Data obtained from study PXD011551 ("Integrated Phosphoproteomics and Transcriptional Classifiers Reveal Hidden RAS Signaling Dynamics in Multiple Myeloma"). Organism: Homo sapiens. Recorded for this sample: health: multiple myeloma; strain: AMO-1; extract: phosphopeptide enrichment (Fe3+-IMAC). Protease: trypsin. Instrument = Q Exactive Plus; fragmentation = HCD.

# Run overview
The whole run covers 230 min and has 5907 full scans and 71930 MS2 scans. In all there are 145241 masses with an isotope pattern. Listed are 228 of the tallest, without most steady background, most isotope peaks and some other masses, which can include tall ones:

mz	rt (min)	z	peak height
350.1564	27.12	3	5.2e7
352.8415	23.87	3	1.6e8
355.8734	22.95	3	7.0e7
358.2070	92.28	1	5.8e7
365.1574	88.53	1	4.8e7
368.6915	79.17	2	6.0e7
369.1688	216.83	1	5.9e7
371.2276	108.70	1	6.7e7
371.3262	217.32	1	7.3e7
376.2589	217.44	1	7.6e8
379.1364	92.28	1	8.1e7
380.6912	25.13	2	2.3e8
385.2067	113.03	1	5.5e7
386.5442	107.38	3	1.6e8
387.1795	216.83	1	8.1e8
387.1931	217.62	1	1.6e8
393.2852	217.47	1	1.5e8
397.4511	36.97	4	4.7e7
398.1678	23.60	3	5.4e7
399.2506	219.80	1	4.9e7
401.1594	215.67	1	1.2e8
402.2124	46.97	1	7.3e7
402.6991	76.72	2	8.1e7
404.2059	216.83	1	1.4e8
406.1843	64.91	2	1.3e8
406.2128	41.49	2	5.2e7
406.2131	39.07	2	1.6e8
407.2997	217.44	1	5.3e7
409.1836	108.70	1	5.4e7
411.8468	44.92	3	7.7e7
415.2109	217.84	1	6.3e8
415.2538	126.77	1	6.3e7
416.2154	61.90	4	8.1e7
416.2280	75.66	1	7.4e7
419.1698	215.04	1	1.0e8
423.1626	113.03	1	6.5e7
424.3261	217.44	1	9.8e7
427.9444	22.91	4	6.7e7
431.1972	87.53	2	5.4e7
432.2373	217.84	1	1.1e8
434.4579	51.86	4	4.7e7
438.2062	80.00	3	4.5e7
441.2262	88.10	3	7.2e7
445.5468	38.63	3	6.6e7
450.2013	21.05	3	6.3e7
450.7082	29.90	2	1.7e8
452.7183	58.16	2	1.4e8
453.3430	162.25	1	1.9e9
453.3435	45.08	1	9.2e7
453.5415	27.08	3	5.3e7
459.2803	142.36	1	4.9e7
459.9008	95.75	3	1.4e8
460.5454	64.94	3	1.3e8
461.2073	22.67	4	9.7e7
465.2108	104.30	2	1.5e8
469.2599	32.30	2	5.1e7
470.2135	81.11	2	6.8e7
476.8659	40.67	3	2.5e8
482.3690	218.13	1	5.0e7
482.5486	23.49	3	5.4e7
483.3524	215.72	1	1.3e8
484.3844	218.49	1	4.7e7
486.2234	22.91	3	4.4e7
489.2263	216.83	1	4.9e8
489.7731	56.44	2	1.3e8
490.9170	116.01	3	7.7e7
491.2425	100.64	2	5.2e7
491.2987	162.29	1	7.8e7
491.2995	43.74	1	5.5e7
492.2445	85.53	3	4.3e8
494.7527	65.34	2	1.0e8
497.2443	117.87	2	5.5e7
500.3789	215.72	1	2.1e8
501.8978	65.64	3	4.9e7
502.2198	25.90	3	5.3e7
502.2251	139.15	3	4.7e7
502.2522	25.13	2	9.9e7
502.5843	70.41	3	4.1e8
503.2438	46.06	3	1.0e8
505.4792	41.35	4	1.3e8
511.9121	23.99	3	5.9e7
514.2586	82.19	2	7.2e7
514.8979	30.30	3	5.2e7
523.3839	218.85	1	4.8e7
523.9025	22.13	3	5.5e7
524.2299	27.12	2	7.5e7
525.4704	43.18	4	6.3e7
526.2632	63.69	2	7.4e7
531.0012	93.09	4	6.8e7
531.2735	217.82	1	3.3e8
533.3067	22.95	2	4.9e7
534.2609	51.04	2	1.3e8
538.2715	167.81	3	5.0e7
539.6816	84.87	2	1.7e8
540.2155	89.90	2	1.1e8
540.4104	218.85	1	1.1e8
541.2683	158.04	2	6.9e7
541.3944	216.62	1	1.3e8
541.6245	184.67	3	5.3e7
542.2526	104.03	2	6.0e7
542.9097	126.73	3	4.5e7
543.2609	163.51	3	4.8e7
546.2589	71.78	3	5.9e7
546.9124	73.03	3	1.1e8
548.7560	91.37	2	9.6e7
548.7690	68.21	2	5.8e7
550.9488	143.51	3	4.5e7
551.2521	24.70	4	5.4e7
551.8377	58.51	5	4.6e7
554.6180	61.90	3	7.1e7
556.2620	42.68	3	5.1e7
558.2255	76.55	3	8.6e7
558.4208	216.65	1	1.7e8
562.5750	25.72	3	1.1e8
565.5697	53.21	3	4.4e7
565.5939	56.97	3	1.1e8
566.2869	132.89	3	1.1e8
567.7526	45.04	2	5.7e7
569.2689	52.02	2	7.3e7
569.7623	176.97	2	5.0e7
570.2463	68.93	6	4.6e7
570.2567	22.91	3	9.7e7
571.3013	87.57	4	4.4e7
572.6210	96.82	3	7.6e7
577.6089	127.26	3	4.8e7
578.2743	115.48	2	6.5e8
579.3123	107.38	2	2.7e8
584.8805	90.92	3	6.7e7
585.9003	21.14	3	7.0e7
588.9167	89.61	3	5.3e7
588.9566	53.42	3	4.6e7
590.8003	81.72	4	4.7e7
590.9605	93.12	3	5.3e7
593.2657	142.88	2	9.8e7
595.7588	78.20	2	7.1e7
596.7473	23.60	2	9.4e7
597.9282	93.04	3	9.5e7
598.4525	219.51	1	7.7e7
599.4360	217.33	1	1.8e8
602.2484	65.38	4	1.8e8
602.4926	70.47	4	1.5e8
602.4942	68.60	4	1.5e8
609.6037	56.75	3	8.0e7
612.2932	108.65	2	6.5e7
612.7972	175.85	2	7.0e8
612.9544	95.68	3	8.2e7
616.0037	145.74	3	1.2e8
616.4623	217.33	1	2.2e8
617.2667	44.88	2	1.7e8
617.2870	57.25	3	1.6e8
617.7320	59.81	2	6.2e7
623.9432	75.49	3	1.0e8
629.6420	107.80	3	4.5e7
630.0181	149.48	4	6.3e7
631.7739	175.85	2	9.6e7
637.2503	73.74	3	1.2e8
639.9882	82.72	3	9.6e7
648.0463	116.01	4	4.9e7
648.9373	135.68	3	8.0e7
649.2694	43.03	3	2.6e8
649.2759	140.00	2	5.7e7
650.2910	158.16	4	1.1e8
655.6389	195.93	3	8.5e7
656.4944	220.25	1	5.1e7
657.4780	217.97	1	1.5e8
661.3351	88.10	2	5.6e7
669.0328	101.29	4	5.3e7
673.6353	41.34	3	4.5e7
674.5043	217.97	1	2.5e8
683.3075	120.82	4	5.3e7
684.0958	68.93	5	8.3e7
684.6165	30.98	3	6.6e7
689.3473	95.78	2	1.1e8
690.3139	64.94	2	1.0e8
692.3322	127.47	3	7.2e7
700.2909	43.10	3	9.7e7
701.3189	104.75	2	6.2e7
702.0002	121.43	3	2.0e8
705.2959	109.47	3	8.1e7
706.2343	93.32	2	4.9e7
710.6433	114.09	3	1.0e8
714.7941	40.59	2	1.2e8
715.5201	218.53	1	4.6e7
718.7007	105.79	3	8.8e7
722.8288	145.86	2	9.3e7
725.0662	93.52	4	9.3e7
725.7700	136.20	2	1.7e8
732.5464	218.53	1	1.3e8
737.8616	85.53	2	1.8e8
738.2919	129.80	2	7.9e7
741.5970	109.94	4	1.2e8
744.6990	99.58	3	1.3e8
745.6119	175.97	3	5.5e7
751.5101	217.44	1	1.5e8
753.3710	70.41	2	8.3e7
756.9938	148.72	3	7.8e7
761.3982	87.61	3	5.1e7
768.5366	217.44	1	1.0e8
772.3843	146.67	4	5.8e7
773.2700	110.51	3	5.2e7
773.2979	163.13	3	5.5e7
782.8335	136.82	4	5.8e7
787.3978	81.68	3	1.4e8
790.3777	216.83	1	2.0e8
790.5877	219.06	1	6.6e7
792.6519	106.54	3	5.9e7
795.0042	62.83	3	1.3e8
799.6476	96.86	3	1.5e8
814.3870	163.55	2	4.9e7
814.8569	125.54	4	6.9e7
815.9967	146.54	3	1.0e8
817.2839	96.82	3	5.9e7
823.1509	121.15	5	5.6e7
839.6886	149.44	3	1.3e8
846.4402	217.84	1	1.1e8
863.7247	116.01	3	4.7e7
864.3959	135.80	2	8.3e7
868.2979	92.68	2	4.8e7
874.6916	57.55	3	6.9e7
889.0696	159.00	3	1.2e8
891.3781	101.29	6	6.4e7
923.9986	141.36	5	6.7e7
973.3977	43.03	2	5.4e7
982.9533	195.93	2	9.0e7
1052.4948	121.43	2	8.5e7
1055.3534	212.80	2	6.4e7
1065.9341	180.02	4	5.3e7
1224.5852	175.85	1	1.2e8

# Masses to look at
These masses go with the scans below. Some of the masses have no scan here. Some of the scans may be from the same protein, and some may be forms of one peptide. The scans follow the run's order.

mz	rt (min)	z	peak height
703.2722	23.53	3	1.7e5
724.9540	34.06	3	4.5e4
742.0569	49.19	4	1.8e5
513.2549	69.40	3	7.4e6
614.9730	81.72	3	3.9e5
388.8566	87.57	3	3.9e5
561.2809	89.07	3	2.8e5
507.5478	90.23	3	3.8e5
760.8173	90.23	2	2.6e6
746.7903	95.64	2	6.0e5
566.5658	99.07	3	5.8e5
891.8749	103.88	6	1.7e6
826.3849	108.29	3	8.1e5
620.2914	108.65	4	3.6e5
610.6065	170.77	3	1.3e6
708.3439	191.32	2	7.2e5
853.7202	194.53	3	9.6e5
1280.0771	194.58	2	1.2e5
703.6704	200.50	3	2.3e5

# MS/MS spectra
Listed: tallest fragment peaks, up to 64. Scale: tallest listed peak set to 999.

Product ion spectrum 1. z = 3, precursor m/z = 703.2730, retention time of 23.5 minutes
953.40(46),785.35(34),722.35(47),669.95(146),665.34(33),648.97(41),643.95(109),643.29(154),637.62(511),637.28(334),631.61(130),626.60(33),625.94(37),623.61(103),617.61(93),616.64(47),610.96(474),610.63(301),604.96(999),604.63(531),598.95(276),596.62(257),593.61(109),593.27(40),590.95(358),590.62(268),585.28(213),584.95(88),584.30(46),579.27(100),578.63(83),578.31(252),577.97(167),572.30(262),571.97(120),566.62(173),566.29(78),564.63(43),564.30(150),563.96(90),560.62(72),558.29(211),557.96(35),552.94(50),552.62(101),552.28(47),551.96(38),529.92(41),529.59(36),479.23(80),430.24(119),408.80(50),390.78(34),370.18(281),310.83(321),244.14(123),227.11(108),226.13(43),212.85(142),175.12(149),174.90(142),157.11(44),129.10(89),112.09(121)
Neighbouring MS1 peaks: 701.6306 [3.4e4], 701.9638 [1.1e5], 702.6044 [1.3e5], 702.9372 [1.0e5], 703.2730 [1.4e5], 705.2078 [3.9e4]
Likeliest peptide: no confident match

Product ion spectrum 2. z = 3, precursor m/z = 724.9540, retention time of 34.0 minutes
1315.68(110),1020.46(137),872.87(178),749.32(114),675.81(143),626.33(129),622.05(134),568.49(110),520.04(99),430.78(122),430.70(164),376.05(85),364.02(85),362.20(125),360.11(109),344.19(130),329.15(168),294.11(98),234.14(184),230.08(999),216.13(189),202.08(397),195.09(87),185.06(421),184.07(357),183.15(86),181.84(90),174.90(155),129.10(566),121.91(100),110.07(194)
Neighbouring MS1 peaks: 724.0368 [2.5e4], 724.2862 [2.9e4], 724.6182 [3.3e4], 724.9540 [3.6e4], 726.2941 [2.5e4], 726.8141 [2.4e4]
Likeliest peptide: NDVDDEEVHGSS[+79.9663]DDSKQSK with an M+2 precursor (confidence 35%) / NDVDDEEVHGSSDDS[+79.9663]KQSK with an M+2 precursor (confidence 30%) / NDVDDEEVHGS[+79.9663]SDDSKQSK with an M+2 precursor (confidence 25%)
The doubt is over which residue is modified.
Peak identities under the best match: imm. H 110.07; y1-H2O+ 129.10; int(HG) 195.09; a2+ 202.08; y2-H2O+ 216.13; b2+ 230.08; y2+ 234.14; b3+ 329.15; y3-H2O+ 344.19; int(DDE) 360.11; y3+ 362.20; y16-H3PO4++ 872.87; y10-H3PO4+ 1020.46

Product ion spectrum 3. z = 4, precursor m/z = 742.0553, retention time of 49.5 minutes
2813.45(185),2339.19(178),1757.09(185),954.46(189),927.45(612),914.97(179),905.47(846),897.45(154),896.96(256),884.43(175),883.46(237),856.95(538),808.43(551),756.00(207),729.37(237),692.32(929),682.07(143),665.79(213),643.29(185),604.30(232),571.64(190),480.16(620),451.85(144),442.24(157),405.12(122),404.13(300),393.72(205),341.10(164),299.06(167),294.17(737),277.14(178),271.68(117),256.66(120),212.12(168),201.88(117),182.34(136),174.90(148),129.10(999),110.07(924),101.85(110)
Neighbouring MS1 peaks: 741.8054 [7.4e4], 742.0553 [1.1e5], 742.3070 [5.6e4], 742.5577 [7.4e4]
Likeliest peptide: not identified

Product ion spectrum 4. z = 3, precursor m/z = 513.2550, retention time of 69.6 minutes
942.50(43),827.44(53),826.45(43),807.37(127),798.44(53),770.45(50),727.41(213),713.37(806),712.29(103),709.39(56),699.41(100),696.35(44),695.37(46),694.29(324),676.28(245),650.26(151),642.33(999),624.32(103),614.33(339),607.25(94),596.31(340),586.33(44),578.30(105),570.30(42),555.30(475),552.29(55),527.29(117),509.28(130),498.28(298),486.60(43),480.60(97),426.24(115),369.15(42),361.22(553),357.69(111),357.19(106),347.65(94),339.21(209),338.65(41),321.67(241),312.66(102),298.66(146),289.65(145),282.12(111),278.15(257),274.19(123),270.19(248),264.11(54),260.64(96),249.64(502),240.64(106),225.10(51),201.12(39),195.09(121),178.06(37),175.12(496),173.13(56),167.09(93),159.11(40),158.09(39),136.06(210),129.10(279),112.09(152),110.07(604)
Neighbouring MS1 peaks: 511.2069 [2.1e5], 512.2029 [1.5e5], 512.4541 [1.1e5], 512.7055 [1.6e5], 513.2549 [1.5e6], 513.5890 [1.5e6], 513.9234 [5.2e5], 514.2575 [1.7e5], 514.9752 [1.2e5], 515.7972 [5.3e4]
Likeliest peptide: RLS[+79.9663]STSLASGHSVR (confidence 70%) / RLSS[+79.9663]TSLASGHSVR (confidence 25%)
The doubt is over which residue is modified.
Peak identities under the best match: imm. H 110.07; imm. R-NH3 112.09; y1-NH3+ 158.09; int(GH-CO) 167.09; int(SL-CO) 173.13; y1+ 175.12; int(GH) 195.09; int(SL) 201.12; int(HS) 225.10; y4-H2O++ 240.64; y4++ 249.64; int(SGH-H2O) 264.11; b2+ 270.19; y2+ 274.19; y5++ 278.15; int(SGH) 282.12; y6-H2O++ 312.66; y6++ 321.67; b3-H3PO4+ 339.21; b6-H2O++ 347.65; y7++ 357.19; y3+ 361.22; int(SGHS) 369.15; b4-H3PO4+ 426.24; precursor-H3PO4+++ 480.60; y4+ 498.28; b5-H3PO4+ 527.29; y5+ 555.30; b5-H2O+ 607.25; b6-H3PO4+ 614.33; y6-H2O+ 624.32; y6+ 642.33; b6-H2O+ 694.29; y7-H2O+ 695.37; y7-NH3+ 696.35; b6+ 712.29; y7+ 713.37; b7-H3PO4+ 727.41; b8-H3PO4+ 798.44; b7-H2O+ 807.37; y8+ 826.45; b10-H3PO4+ 942.50

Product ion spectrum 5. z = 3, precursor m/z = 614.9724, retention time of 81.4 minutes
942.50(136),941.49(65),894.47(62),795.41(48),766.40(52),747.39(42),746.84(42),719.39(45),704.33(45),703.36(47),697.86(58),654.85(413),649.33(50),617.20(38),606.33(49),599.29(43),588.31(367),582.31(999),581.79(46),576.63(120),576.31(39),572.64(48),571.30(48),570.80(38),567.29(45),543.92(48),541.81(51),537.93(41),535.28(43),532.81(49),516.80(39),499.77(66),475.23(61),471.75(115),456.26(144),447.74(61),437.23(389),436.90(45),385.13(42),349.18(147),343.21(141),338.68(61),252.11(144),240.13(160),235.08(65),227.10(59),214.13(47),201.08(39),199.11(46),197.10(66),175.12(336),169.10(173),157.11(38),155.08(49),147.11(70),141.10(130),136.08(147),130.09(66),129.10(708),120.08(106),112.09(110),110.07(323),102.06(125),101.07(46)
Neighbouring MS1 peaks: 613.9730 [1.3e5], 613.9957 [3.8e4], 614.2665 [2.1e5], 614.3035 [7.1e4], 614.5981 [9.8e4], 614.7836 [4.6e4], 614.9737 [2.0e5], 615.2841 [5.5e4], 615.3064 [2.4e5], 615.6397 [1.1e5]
Likeliest peptide: GRGPS[+79.9663]PAAASPEGSPLRR (confidence 99%)
Peak identities: imm. E 102.06; imm. R-NH3 112.09; y1-H2O+ 157.11; y1+ 175.12; b2-NH3+ 197.10; b2+ 214.13; int(PAA) 240.13; b8-H3PO4++ 338.68; y6++ 343.21; b5-H3PO4+ 437.23; y8-NH3++ 447.74; y8++ 456.26; y9++ 499.77; y10++ 535.28; y11++ 570.80; y11++ iso1 571.30; precursor-H3PO4+++ 582.31; y12++ 606.33; y13++ 654.85; b9-H3PO4+ 747.39; y16-H3PO4++ 766.40; y8-NH3+ 894.47

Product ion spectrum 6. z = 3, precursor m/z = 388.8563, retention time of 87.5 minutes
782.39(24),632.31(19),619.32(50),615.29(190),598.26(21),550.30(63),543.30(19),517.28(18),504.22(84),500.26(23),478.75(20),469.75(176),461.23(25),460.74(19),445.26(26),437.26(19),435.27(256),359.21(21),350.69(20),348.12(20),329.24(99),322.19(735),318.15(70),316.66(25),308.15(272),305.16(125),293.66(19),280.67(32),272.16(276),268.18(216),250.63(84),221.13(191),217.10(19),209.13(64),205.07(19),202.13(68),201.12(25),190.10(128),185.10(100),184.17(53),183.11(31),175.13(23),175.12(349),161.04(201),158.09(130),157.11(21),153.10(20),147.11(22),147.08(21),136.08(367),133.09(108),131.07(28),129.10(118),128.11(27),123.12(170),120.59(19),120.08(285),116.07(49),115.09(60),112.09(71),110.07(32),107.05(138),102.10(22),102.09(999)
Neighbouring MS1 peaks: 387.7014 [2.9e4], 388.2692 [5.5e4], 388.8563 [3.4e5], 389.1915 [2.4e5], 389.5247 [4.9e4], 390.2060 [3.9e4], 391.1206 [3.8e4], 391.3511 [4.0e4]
Likeliest peptide: KRYS[+79.9663]DIFR (confidence 99%)
Peak identities: imm. R-NH3 112.09; imm. F 120.08; imm. Y 136.08; y1-H2O+ 157.11; y1-NH3+ 158.09; y1+ 175.12; b2-NH3+ 268.18; y2-NH3+ 305.16; b5-H3PO4++ 316.66; y2+ 322.19; y3+ 435.27; y7-H3PO4++ 469.75; b4-H3PO4+ 517.28; y4+ 550.30; y5-H3PO4+ 619.32; b5-H3PO4+ 632.31; y6-H3PO4+ 782.39

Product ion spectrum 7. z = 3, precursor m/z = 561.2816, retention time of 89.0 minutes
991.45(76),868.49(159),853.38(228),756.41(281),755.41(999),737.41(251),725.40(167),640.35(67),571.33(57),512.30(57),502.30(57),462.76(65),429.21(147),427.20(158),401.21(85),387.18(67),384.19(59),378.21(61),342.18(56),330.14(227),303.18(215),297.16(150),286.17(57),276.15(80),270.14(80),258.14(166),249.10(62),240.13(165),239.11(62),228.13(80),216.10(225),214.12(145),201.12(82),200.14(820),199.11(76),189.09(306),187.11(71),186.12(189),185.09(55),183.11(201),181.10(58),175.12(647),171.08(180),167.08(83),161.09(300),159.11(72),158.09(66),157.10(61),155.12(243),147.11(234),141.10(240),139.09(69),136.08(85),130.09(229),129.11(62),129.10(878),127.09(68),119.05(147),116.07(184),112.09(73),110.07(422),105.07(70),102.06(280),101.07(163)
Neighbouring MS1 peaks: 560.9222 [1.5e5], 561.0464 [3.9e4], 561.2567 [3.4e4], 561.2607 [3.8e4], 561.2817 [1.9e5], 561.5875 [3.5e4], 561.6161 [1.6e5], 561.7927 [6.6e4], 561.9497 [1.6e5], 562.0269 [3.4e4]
Likeliest peptide: TSVSQNVIPSS[+79.9663]AQKR (confidence 85%)
Peak identities: imm. Q 101.07; imm. R-NH3 112.09; y1-NH3+ 158.09; a2+ 161.09; b2-H2O+ 171.08; y1+ 175.12; b2+ 189.09; b3-H2O+ 270.14; y5-H3PO4++ 286.17; int(SQN) 330.14; int(QNV) 342.18; y7-H3PO4++ 378.21; y7++ 427.20; int(VSQN) 429.21; y4+ 502.30; y5-H3PO4+ 571.33; y7-H3PO4+ 755.41

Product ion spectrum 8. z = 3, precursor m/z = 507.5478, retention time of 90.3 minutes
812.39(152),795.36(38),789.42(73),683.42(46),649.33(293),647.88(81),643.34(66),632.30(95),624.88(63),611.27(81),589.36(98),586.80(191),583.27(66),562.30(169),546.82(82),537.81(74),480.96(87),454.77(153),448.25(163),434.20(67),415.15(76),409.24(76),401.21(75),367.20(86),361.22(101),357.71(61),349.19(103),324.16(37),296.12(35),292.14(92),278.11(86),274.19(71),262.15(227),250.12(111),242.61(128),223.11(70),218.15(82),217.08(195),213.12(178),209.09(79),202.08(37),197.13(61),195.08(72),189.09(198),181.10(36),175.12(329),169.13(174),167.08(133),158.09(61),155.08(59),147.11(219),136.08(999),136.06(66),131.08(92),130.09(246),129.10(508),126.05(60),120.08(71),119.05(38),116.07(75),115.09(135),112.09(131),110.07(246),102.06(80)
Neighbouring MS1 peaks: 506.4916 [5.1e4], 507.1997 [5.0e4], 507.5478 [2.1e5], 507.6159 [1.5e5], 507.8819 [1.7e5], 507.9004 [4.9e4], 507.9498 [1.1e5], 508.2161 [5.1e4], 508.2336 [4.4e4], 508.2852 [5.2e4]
Likeliest peptide: SEES[+79.9663]PVYSNSSVR (confidence 98%)
Peak identities: imm. E 102.06; imm. R-NH3 112.09; imm. Y 136.08; y1-NH3+ 158.09; y1+ 175.12; a2+ 189.09; b2+ 217.08; y2+ 274.19; y3+ 361.22; b4-H3PO4+ 415.15; y4+ 448.25; y5+ 562.30; b6-H3PO4+ 611.27; y6-NH3+ 632.30; y6+ 649.33; y7-NH3+ 795.36; y7+ 812.39

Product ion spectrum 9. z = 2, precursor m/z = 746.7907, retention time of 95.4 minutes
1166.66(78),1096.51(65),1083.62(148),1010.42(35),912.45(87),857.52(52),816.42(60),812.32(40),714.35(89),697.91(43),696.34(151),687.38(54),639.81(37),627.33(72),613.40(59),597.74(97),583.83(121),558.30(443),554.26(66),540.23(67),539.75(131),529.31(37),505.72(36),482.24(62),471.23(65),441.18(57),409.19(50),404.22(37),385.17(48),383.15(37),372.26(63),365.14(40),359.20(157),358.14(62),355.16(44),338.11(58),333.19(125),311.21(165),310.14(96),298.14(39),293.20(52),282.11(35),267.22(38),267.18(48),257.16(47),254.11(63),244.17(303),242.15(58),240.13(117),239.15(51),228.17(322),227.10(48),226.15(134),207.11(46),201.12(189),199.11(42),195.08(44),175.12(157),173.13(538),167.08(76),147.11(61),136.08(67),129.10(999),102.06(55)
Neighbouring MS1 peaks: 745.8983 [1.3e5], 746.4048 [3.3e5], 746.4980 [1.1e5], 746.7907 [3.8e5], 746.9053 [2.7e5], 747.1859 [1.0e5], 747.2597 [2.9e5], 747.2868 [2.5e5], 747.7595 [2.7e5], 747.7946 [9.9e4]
Likeliest peptide: SLDS[+79.9663]PTSS[+79.9663]PGAGTR (confidence 95%)
Peak identities: a2+ 173.13; y1+ 175.12; b2+ 201.12; b3-H2O+ 298.14; y3+ 333.19; b4-H3PO4+ 385.17; y4+ 404.22; y10++ 505.72; y11-H3PO4++ 540.23; y6+ 558.30; y12-H3PO4++ 597.74; y7-H3PO4+ 627.33; y8-H3PO4+ 714.35; y8+ 812.32; y10-H3PO4+ 912.45; y10+ 1010.42

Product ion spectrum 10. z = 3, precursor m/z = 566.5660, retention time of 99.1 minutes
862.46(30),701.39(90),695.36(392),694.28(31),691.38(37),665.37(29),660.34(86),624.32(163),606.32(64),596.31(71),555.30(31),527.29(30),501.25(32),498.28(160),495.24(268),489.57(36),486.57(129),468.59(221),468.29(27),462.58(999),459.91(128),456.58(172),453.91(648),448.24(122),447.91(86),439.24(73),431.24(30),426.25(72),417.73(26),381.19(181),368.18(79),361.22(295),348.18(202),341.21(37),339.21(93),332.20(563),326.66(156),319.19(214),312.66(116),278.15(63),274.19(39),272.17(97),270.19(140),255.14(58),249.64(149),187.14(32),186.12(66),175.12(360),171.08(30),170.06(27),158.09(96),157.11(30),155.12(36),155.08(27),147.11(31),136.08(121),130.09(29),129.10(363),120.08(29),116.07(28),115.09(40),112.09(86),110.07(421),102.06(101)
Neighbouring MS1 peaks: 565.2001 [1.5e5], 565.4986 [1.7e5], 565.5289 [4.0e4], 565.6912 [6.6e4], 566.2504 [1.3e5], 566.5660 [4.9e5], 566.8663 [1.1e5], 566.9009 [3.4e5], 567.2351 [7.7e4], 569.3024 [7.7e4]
Likeliest peptide: RLS[+79.9663]STS[+79.9663]LAS[+79.9663]GHSVR (confidence 45%) / RLSS[+79.9663]TS[+79.9663]LAS[+79.9663]GHSVR (confidence 20%) / RLS[+79.9663]ST[+79.9663]SLAS[+79.9663]GHSVR (confidence 15%) / RLSST[+79.9663]S[+79.9663]LAS[+79.9663]GHSVR (confidence 10%)
The doubt is over which residue is modified.
Peak identities under the best match: imm. H 110.07; imm. R-NH3 112.09; y1-H2O+ 157.11; y1-NH3+ 158.09; y1+ 175.12; y4++ 249.64; b2+ 270.19; y2+ 274.19; y5++ 278.15; y6-H3PO4++ 312.66; b3-H3PO4+ 339.21; y7-H3PO4++ 348.18; y3+ 361.22; int(GHSV) 381.19; b4-H3PO4+ 426.25; y4+ 498.28; b5-H3PO4+ 527.29; y5+ 555.30; y6-H3PO4+ 624.32; y7-H3PO4+ 695.36

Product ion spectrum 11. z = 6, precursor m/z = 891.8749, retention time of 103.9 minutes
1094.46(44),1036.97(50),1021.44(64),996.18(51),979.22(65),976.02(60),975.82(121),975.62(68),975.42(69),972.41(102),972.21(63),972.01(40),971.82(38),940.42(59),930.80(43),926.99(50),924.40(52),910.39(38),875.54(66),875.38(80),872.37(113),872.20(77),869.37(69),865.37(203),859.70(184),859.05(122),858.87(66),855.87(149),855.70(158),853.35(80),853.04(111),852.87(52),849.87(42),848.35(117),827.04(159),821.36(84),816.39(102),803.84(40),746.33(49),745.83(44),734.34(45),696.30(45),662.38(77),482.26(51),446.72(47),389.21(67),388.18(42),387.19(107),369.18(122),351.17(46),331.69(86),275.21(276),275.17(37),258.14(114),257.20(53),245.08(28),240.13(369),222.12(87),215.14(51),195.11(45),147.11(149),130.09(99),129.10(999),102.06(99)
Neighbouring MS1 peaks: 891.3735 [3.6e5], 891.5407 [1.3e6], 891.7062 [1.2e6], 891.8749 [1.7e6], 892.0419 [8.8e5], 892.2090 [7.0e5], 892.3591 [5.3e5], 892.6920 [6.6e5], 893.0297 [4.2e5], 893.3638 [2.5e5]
Likeliest peptide: no reliable match

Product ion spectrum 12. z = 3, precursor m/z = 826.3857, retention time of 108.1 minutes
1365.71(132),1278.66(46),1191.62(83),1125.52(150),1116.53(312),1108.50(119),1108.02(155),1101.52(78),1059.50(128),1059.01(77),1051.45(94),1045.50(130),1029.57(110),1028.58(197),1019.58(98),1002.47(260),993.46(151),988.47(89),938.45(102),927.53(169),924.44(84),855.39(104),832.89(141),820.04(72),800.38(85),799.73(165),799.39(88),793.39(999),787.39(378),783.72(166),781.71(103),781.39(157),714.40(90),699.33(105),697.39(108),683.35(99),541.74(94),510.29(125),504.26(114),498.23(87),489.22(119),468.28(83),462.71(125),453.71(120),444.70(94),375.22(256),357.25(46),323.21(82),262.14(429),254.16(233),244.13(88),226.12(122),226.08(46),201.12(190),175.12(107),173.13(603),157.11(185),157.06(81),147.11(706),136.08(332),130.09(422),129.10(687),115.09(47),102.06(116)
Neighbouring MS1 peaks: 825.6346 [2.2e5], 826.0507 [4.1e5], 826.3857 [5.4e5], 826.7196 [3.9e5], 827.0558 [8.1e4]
Likeliest peptide: RPPSSSSSS[+79.9663]SASSYTGRPIELDK with an M+1 precursor (confidence 30%) / RPPSSSSS[+79.9663]SSASSYTGRPIELDK with an M+1 precursor (confidence 25%) / RPPSSSSSSS[+79.9663]ASSYTGRPIELDK with an M+1 precursor (confidence 15%) / RPPS[+79.9663]SSSSSSASSYTGRPIELDK with an M+1 precursor (confidence 10%)
The doubt is over which residue is modified.
Peak identities under the best match: imm. E 102.06; y1-H2O+ 129.10; y1-NH3+ 130.09; imm. Y 136.08; y1+ 147.11; y2-H2O+ 244.13; b2+ 254.16; y2+ 262.14; y3+ 375.22; y4+ 504.26; y12++ 683.35; y6-NH3+ 697.39; b7+ 699.33; y6+ 714.40; precursor-H3PO4+++ 793.39; precursor-H2O+++ 820.04; b17-H3PO4++ 832.89; b9-H3PO4+ 855.39; y8+ 927.53; b20-H3PO4++ 1002.47; y9+ 1028.58; b20++ 1051.45; b21-H3PO4++ 1059.01; b21-H3PO4++ iso1 1059.50; b21++ 1108.02; b22-H3PO4++ 1116.53; y10+ 1191.62; y11+ 1278.66; y12+ 1365.71

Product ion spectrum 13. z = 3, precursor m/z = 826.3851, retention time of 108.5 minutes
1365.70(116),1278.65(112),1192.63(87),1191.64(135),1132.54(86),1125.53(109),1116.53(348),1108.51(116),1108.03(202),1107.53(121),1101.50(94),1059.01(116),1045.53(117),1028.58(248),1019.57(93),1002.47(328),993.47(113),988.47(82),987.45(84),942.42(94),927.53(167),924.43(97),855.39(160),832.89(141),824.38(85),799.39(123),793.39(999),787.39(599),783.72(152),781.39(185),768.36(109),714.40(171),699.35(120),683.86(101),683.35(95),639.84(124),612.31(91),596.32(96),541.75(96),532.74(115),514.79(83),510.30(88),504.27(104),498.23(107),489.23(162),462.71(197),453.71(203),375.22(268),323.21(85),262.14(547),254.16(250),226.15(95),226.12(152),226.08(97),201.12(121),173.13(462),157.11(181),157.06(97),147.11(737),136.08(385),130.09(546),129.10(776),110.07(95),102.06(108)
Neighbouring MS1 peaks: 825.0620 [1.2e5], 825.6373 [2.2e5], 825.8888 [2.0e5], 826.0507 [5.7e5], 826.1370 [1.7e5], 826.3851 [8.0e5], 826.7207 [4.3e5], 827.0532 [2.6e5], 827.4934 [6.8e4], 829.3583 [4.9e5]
Likeliest peptide: RPPSSSSS[+79.9663]SSASSYTGRPIELDK with an M+1 precursor (confidence 40%) / RPPSSSSSS[+79.9663]SASSYTGRPIELDK with an M+1 precursor (confidence 35%) / RPPSSSSSSS[+79.9663]ASSYTGRPIELDK with an M+1 precursor (confidence 20%)
The doubt is over which residue is modified.
Peak identities under the best match: imm. E 102.06; y1-H2O+ 129.10; y1-NH3+ 130.09; imm. Y 136.08; y1+ 147.11; b2+ 254.16; y2+ 262.14; y3+ 375.22; y4+ 504.27; y9++ 514.79; y10++ 596.32; b6+ 612.31; y11++ 639.84; y12++ 683.35; y12++ iso1 683.86; b7+ 699.35; y6+ 714.40; b8-H3PO4+ 768.36; precursor-H3PO4+++ 793.39; b17-H3PO4++ 832.89; b9-H3PO4+ 855.39; y8+ 927.53; b10-H3PO4+ 942.42; b20-H3PO4++ 1002.47; y9+ 1028.58; b21-H3PO4++ 1059.01; b21++ 1108.03; b22-H3PO4++ 1116.53; y10+ 1191.64; y11+ 1278.65; y12+ 1365.70

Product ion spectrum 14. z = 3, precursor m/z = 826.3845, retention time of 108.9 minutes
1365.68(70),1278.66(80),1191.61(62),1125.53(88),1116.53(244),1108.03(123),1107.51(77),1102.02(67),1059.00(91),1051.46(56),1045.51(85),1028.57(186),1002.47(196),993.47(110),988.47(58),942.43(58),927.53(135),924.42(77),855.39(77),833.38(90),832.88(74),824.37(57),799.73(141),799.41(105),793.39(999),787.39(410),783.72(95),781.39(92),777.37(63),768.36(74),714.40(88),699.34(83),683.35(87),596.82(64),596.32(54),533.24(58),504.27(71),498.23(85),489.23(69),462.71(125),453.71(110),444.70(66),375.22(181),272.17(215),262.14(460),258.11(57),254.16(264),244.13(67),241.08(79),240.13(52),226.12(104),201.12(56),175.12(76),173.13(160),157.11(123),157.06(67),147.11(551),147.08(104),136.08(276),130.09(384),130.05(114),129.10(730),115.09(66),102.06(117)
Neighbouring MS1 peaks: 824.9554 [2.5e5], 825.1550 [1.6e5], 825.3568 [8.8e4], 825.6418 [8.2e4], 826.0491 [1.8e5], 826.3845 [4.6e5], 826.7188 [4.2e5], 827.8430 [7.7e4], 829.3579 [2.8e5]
Likeliest peptide: RPPSSSSS[+79.9663]SSASSYTGRPIELDK with an M+1 precursor (confidence 35%) / RPPSSSSSS[+79.9663]SASSYTGRPIELDK with an M+1 precursor (confidence 25%) / RPPSSSSSSS[+79.9663]ASSYTGRPIELDK with an M+1 precursor (confidence 20%)
The doubt is over which residue is modified.
Peak identities under the best match: imm. E 102.06; y1-H2O+ 129.10; y1-NH3+ 130.09; imm. Y 136.08; y1+ 147.11; y2-H2O+ 244.13; b2+ 254.16; y2+ 262.14; y3+ 375.22; y4+ 504.27; y10++ 596.32; y12++ 683.35; b7+ 699.34; y6+ 714.40; b8-H3PO4+ 768.36; precursor-H3PO4+++ 793.39; b17-H3PO4++ 832.88; b17-H3PO4++ iso1 833.38; b9-H3PO4+ 855.39; y17-NH3++ 924.42; y8+ 927.53; b10-H3PO4+ 942.43; b20-H3PO4++ 1002.47; y9+ 1028.57; b20++ 1051.46; b21-H3PO4++ 1059.00; b22-H3PO4++ 1116.53; y10+ 1191.61; y11+ 1278.66; y12+ 1365.68

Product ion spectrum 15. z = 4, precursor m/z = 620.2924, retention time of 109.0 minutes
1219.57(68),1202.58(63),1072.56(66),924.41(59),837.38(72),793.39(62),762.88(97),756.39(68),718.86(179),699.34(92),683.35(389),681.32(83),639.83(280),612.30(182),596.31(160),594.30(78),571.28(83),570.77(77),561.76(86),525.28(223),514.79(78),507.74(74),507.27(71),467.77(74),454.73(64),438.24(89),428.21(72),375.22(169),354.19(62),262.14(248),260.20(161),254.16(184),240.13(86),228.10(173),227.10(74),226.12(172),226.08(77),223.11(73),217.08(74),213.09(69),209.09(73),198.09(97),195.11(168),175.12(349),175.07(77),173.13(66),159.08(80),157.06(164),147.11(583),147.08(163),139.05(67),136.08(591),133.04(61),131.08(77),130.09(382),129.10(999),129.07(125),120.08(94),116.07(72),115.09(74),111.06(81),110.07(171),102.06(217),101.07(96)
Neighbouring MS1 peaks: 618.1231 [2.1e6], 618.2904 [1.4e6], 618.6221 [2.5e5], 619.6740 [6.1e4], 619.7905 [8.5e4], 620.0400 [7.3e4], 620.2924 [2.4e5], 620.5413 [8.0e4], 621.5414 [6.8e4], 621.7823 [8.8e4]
Likeliest peptide: RPPSSSSS[+79.9663]SSASSYTGRPIELDK with an M+2 precursor (confidence 35%) / RPPSSSSSS[+79.9663]SASSYTGRPIELDK with an M+2 precursor (confidence 35%) / RPPSSSSSSS[+79.9663]ASSYTGRPIELDK with an M+2 precursor (confidence 20%)
The doubt is over which residue is modified.
Peak identities under the best match: imm. E 102.06; y1-H2O+ 129.10; y1-NH3+ 130.09; int(SA-CO) 131.08; imm. Y 136.08; int(SS-CO) 147.08; y1+ 147.11; int(SS-H2O) 157.06; int(SA) 159.08; int(SS) 175.07; int(PP) 195.11; b2+ 254.16; y2+ 262.14; y3+ 375.22; b4+ 438.24; b5-H2O+ 507.27; y9++ 514.79; b5+ 525.28; b6-H2O+ 594.30; y10++ 596.31; b6+ 612.30; y11++ 639.83; y12++ 683.35; b7+ 699.34; y13++ 718.86

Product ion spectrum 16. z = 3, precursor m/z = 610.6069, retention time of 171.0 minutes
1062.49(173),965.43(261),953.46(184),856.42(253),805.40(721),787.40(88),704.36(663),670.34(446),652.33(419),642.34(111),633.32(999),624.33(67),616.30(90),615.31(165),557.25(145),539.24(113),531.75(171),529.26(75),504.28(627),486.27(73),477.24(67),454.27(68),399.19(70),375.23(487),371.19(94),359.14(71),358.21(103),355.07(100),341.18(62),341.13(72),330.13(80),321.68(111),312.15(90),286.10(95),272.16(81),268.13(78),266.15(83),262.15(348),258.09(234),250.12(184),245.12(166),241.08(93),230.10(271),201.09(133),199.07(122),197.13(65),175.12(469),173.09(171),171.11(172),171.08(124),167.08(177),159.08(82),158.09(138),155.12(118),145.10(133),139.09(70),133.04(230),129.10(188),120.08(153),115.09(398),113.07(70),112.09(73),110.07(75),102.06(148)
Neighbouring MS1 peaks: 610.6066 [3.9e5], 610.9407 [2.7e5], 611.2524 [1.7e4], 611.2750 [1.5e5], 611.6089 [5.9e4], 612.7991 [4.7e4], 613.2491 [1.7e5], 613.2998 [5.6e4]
Likeliest peptide: LGTSES[+79.9663]LPC[+57.0215]TAEELSR (confidence 70%) / LGTS[+79.9663]ESLPC[+57.0215]TAEELSR (confidence 30%)
The doubt is over which residue is modified.
Peak identities under the best match: imm. E 102.06; imm. R-NH3 112.09; imm. C(cam) 133.04; int(TA-CO) 145.10; y1-NH3+ 158.09; int(GT) 159.08; b2+ 171.11; int(TA) 173.09; y1+ 175.12; int(AE) 201.09; int(PC[+57.0215]-CO) 230.10; y2-NH3+ 245.12; int(PC[+57.0215]) 258.09; y2+ 262.15; b3+ 272.16; int(AEE) 330.13; int(PC[+57.0215]T-H2O) 341.13; b4-H2O+ 341.18; y3-NH3+ 358.21; int(PC[+57.0215]T) 359.14; y3+ 375.23; y4-H2O+ 486.27; y4+ 504.28; y9++ 531.75; b6-H3PO4+ 557.25; y5-H2O+ 615.31; y5+ 633.32; b7-H3PO4+ 670.34; y6+ 704.36; y7-H2O+ 787.40; y7+ 805.40; y8+ 965.43; y9+ 1062.49

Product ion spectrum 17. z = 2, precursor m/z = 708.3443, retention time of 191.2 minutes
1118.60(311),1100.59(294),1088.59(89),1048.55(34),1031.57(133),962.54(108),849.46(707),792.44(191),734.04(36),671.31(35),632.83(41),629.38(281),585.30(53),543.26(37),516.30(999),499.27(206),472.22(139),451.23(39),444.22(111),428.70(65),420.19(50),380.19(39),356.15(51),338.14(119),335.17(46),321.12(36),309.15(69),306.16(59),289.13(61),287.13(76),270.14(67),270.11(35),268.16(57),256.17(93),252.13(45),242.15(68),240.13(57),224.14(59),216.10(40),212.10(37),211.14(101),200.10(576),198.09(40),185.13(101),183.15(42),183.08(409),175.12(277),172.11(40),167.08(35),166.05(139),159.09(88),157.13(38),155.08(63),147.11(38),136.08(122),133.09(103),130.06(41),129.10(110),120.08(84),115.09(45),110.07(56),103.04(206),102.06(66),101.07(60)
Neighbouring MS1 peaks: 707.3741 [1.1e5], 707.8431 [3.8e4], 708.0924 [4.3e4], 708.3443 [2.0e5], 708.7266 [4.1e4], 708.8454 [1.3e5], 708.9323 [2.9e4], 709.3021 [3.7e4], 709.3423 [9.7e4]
Likeliest peptide: AQSS[+79.9663]LGYIPLMR (confidence 99%)
Peak identities: imm. Q 101.07; imm. Y 136.08; a2+ 172.11; y1+ 175.12; b2-NH3+ 183.08; int(IP-CO) 183.15; int(QS-H2O) 198.09; b2+ 200.10; int(IP) 211.14; int(QS) 216.10; b3-NH3+ 270.11; b3+ 287.13; y2-NH3+ 289.13; y2+ 306.16; b4-H3PO4+ 356.15; y4-NH3+ 499.27; y4+ 516.30; y5+ 629.38; y6+ 792.44; y7+ 849.46; y8+ 962.54; y9-H3PO4+ 1031.57; y10-H3PO4+ 1118.60

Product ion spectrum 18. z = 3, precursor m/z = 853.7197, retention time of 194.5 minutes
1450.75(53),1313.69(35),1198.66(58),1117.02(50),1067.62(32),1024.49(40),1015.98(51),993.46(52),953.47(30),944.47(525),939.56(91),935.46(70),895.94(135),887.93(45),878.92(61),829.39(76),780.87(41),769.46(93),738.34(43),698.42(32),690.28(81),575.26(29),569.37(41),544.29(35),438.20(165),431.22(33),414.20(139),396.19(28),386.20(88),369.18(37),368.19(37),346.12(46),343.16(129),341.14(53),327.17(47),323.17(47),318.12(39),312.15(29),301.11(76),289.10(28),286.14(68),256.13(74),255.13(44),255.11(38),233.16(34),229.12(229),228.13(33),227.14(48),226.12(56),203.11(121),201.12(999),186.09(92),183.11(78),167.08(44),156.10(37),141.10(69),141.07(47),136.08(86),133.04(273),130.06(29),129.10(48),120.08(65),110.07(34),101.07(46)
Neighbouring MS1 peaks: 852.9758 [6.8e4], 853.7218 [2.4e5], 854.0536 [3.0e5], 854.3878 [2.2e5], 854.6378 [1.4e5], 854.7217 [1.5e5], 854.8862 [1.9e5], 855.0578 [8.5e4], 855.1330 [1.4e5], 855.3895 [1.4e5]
Likeliest peptide: DLGGAC[+57.0215]PPQDHDMQGLAERIS[+79.9663]VL (confidence 98%)
Peak identities: imm. Q 101.07; imm. H 110.07; imm. C(cam) 133.04; int(QG) 186.09; a2+ 201.12; int(PQ) 226.12; int(LGG) 228.13; b2+ 229.12; b3+ 286.14; int(GAC[+57.0215]) 289.10; int(PPQ) 323.17; int(PQD) 341.14; b4+ 343.16; int(GGAC[+57.0215]) 346.12; a5+ 386.20; b5-H2O+ 396.19; b5+ 414.20; int(PPQD) 438.20; y5-H3PO4+ 569.37; int(PPQDH) 575.26; int(PPQDHD) 690.28; y6-H3PO4+ 698.42; y7-H3PO4+ 769.46; y16-H3PO4++ 895.94; y9-H3PO4+ 939.56; y17-H3PO4++ 944.47; y17++ 993.46; y18-H3PO4++ 1024.49; y10-H3PO4+ 1067.62; y21-H3PO4++ 1117.02; y11-H3PO4+ 1198.66; y12-H3PO4+ 1313.69; y13-H3PO4+ 1450.75

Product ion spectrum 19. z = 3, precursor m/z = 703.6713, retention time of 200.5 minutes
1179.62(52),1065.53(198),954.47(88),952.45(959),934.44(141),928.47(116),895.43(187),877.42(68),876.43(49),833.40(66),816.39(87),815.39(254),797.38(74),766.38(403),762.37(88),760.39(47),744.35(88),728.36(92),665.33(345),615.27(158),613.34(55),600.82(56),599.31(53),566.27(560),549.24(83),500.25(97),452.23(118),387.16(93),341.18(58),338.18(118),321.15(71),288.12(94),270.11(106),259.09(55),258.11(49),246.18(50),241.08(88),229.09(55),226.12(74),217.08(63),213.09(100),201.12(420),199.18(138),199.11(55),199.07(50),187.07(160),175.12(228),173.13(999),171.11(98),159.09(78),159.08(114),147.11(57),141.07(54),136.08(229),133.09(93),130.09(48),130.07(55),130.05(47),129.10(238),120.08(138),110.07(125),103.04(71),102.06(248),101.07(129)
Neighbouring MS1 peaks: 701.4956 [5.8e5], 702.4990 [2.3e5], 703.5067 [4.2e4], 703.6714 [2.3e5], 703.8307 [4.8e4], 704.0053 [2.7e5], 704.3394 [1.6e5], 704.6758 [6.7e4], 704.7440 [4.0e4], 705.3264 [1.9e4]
Likeliest peptide: TVLDTS[+79.9663]YALIGETVNNYR (confidence 65%) / TVLDT[+79.9663]SYALIGETVNNYR (confidence 35%)
The doubt is over which residue is modified.
Peak identities under the best match: imm. E 102.06; imm. Y 136.08; int(GE-CO) 159.08; int(IG) 171.11; a2+ 173.13; y1+ 175.12; int(GE) 187.07; int(DT-H2O) 199.07; b2+ 201.12; int(DT) 217.08; int(NN) 229.09; int(GET-H2O) 270.11; int(GET) 288.12; y2-NH3+ 321.15; y2+ 338.18; y3+ 452.23; y4-NH3+ 549.24; y4+ 566.27; y5+ 665.33; b7-H3PO4+ 762.37; y6+ 766.38; b8-H3PO4+ 833.40; y7-H2O+ 877.42; y7+ 895.43; y8-H2O+ 934.44; y8+ 952.45; y9+ 1065.53

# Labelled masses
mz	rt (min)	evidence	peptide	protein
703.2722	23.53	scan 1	unknown	-
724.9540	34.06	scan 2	NDVDDEEVHGSS[+79.9663]DDSKQSK with an M+2 precursor (site uncertain)	CENPC
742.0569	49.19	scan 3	unknown	-
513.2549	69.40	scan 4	RLS[+79.9663]STSLASGHSVR (site uncertain)	PRKD2
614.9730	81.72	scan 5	GRGPS[+79.9663]PAAASPEGSPLRR	GMIP
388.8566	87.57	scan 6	KRYS[+79.9663]DIFR	GMIP
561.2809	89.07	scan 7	TSVSQNVIPSS[+79.9663]AQKR	CENPC
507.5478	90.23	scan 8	SEES[+79.9663]PVYSNSSVR	CENPC
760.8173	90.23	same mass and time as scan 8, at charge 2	SEES[+79.9663]PVYSNSSVR	CENPC
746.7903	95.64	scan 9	SLDS[+79.9663]PTSS[+79.9663]PGAGTR	GMIP
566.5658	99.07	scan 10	RLS[+79.9663]STS[+79.9663]LAS[+79.9663]GHSVR (site uncertain)	PRKD2
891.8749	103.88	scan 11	unknown	-
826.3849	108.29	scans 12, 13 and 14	RPPSSSSS[+79.9663]SSASSYTGRPIELDK with an M+1 precursor (site uncertain)	PRKD2
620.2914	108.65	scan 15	RPPSSSSS[+79.9663]SSASSYTGRPIELDK with an M+2 precursor (site uncertain)	PRKD2
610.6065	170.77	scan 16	LGTSES[+79.9663]LPC[+57.0215]TAEELSR (site uncertain)	PRKD2
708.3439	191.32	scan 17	AQSS[+79.9663]LGYIPLMR	PRKD2
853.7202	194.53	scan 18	DLGGAC[+57.0215]PPQDHDMQGLAERIS[+79.9663]VL	PRKD2
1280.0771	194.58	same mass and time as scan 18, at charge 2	DLGGAC[+57.0215]PPQDHDMQGLAERIS[+79.9663]VL	PRKD2
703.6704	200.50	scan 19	TVLDTS[+79.9663]YALIGETVNNYR (site uncertain)	CENPC

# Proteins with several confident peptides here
- Scans 2, 7, 8 and 19: 4 peptides of Centromere protein C (CENPC, Q03188). These scans cover residues 167-181, 379-396, 535-547 and 699-717 of its 943 residues.
- Scans 4, 10, 13, 15, 16, 17 and 18: 5 peptides of Serine/threonine-protein kinase D2 (PRKD2, Q9BZL6). These scans cover residues 195-224, 233-255, 372-383 and 856-878 of its 878 residues. Scans 12 and 14 may belong here too.
- Scans 5, 6 and 9: 3 peptides of GEM-interacting protein (GMIP, Q9P107). These scans cover residues 16-23, 434-447 and 910-927 of its 970 residues.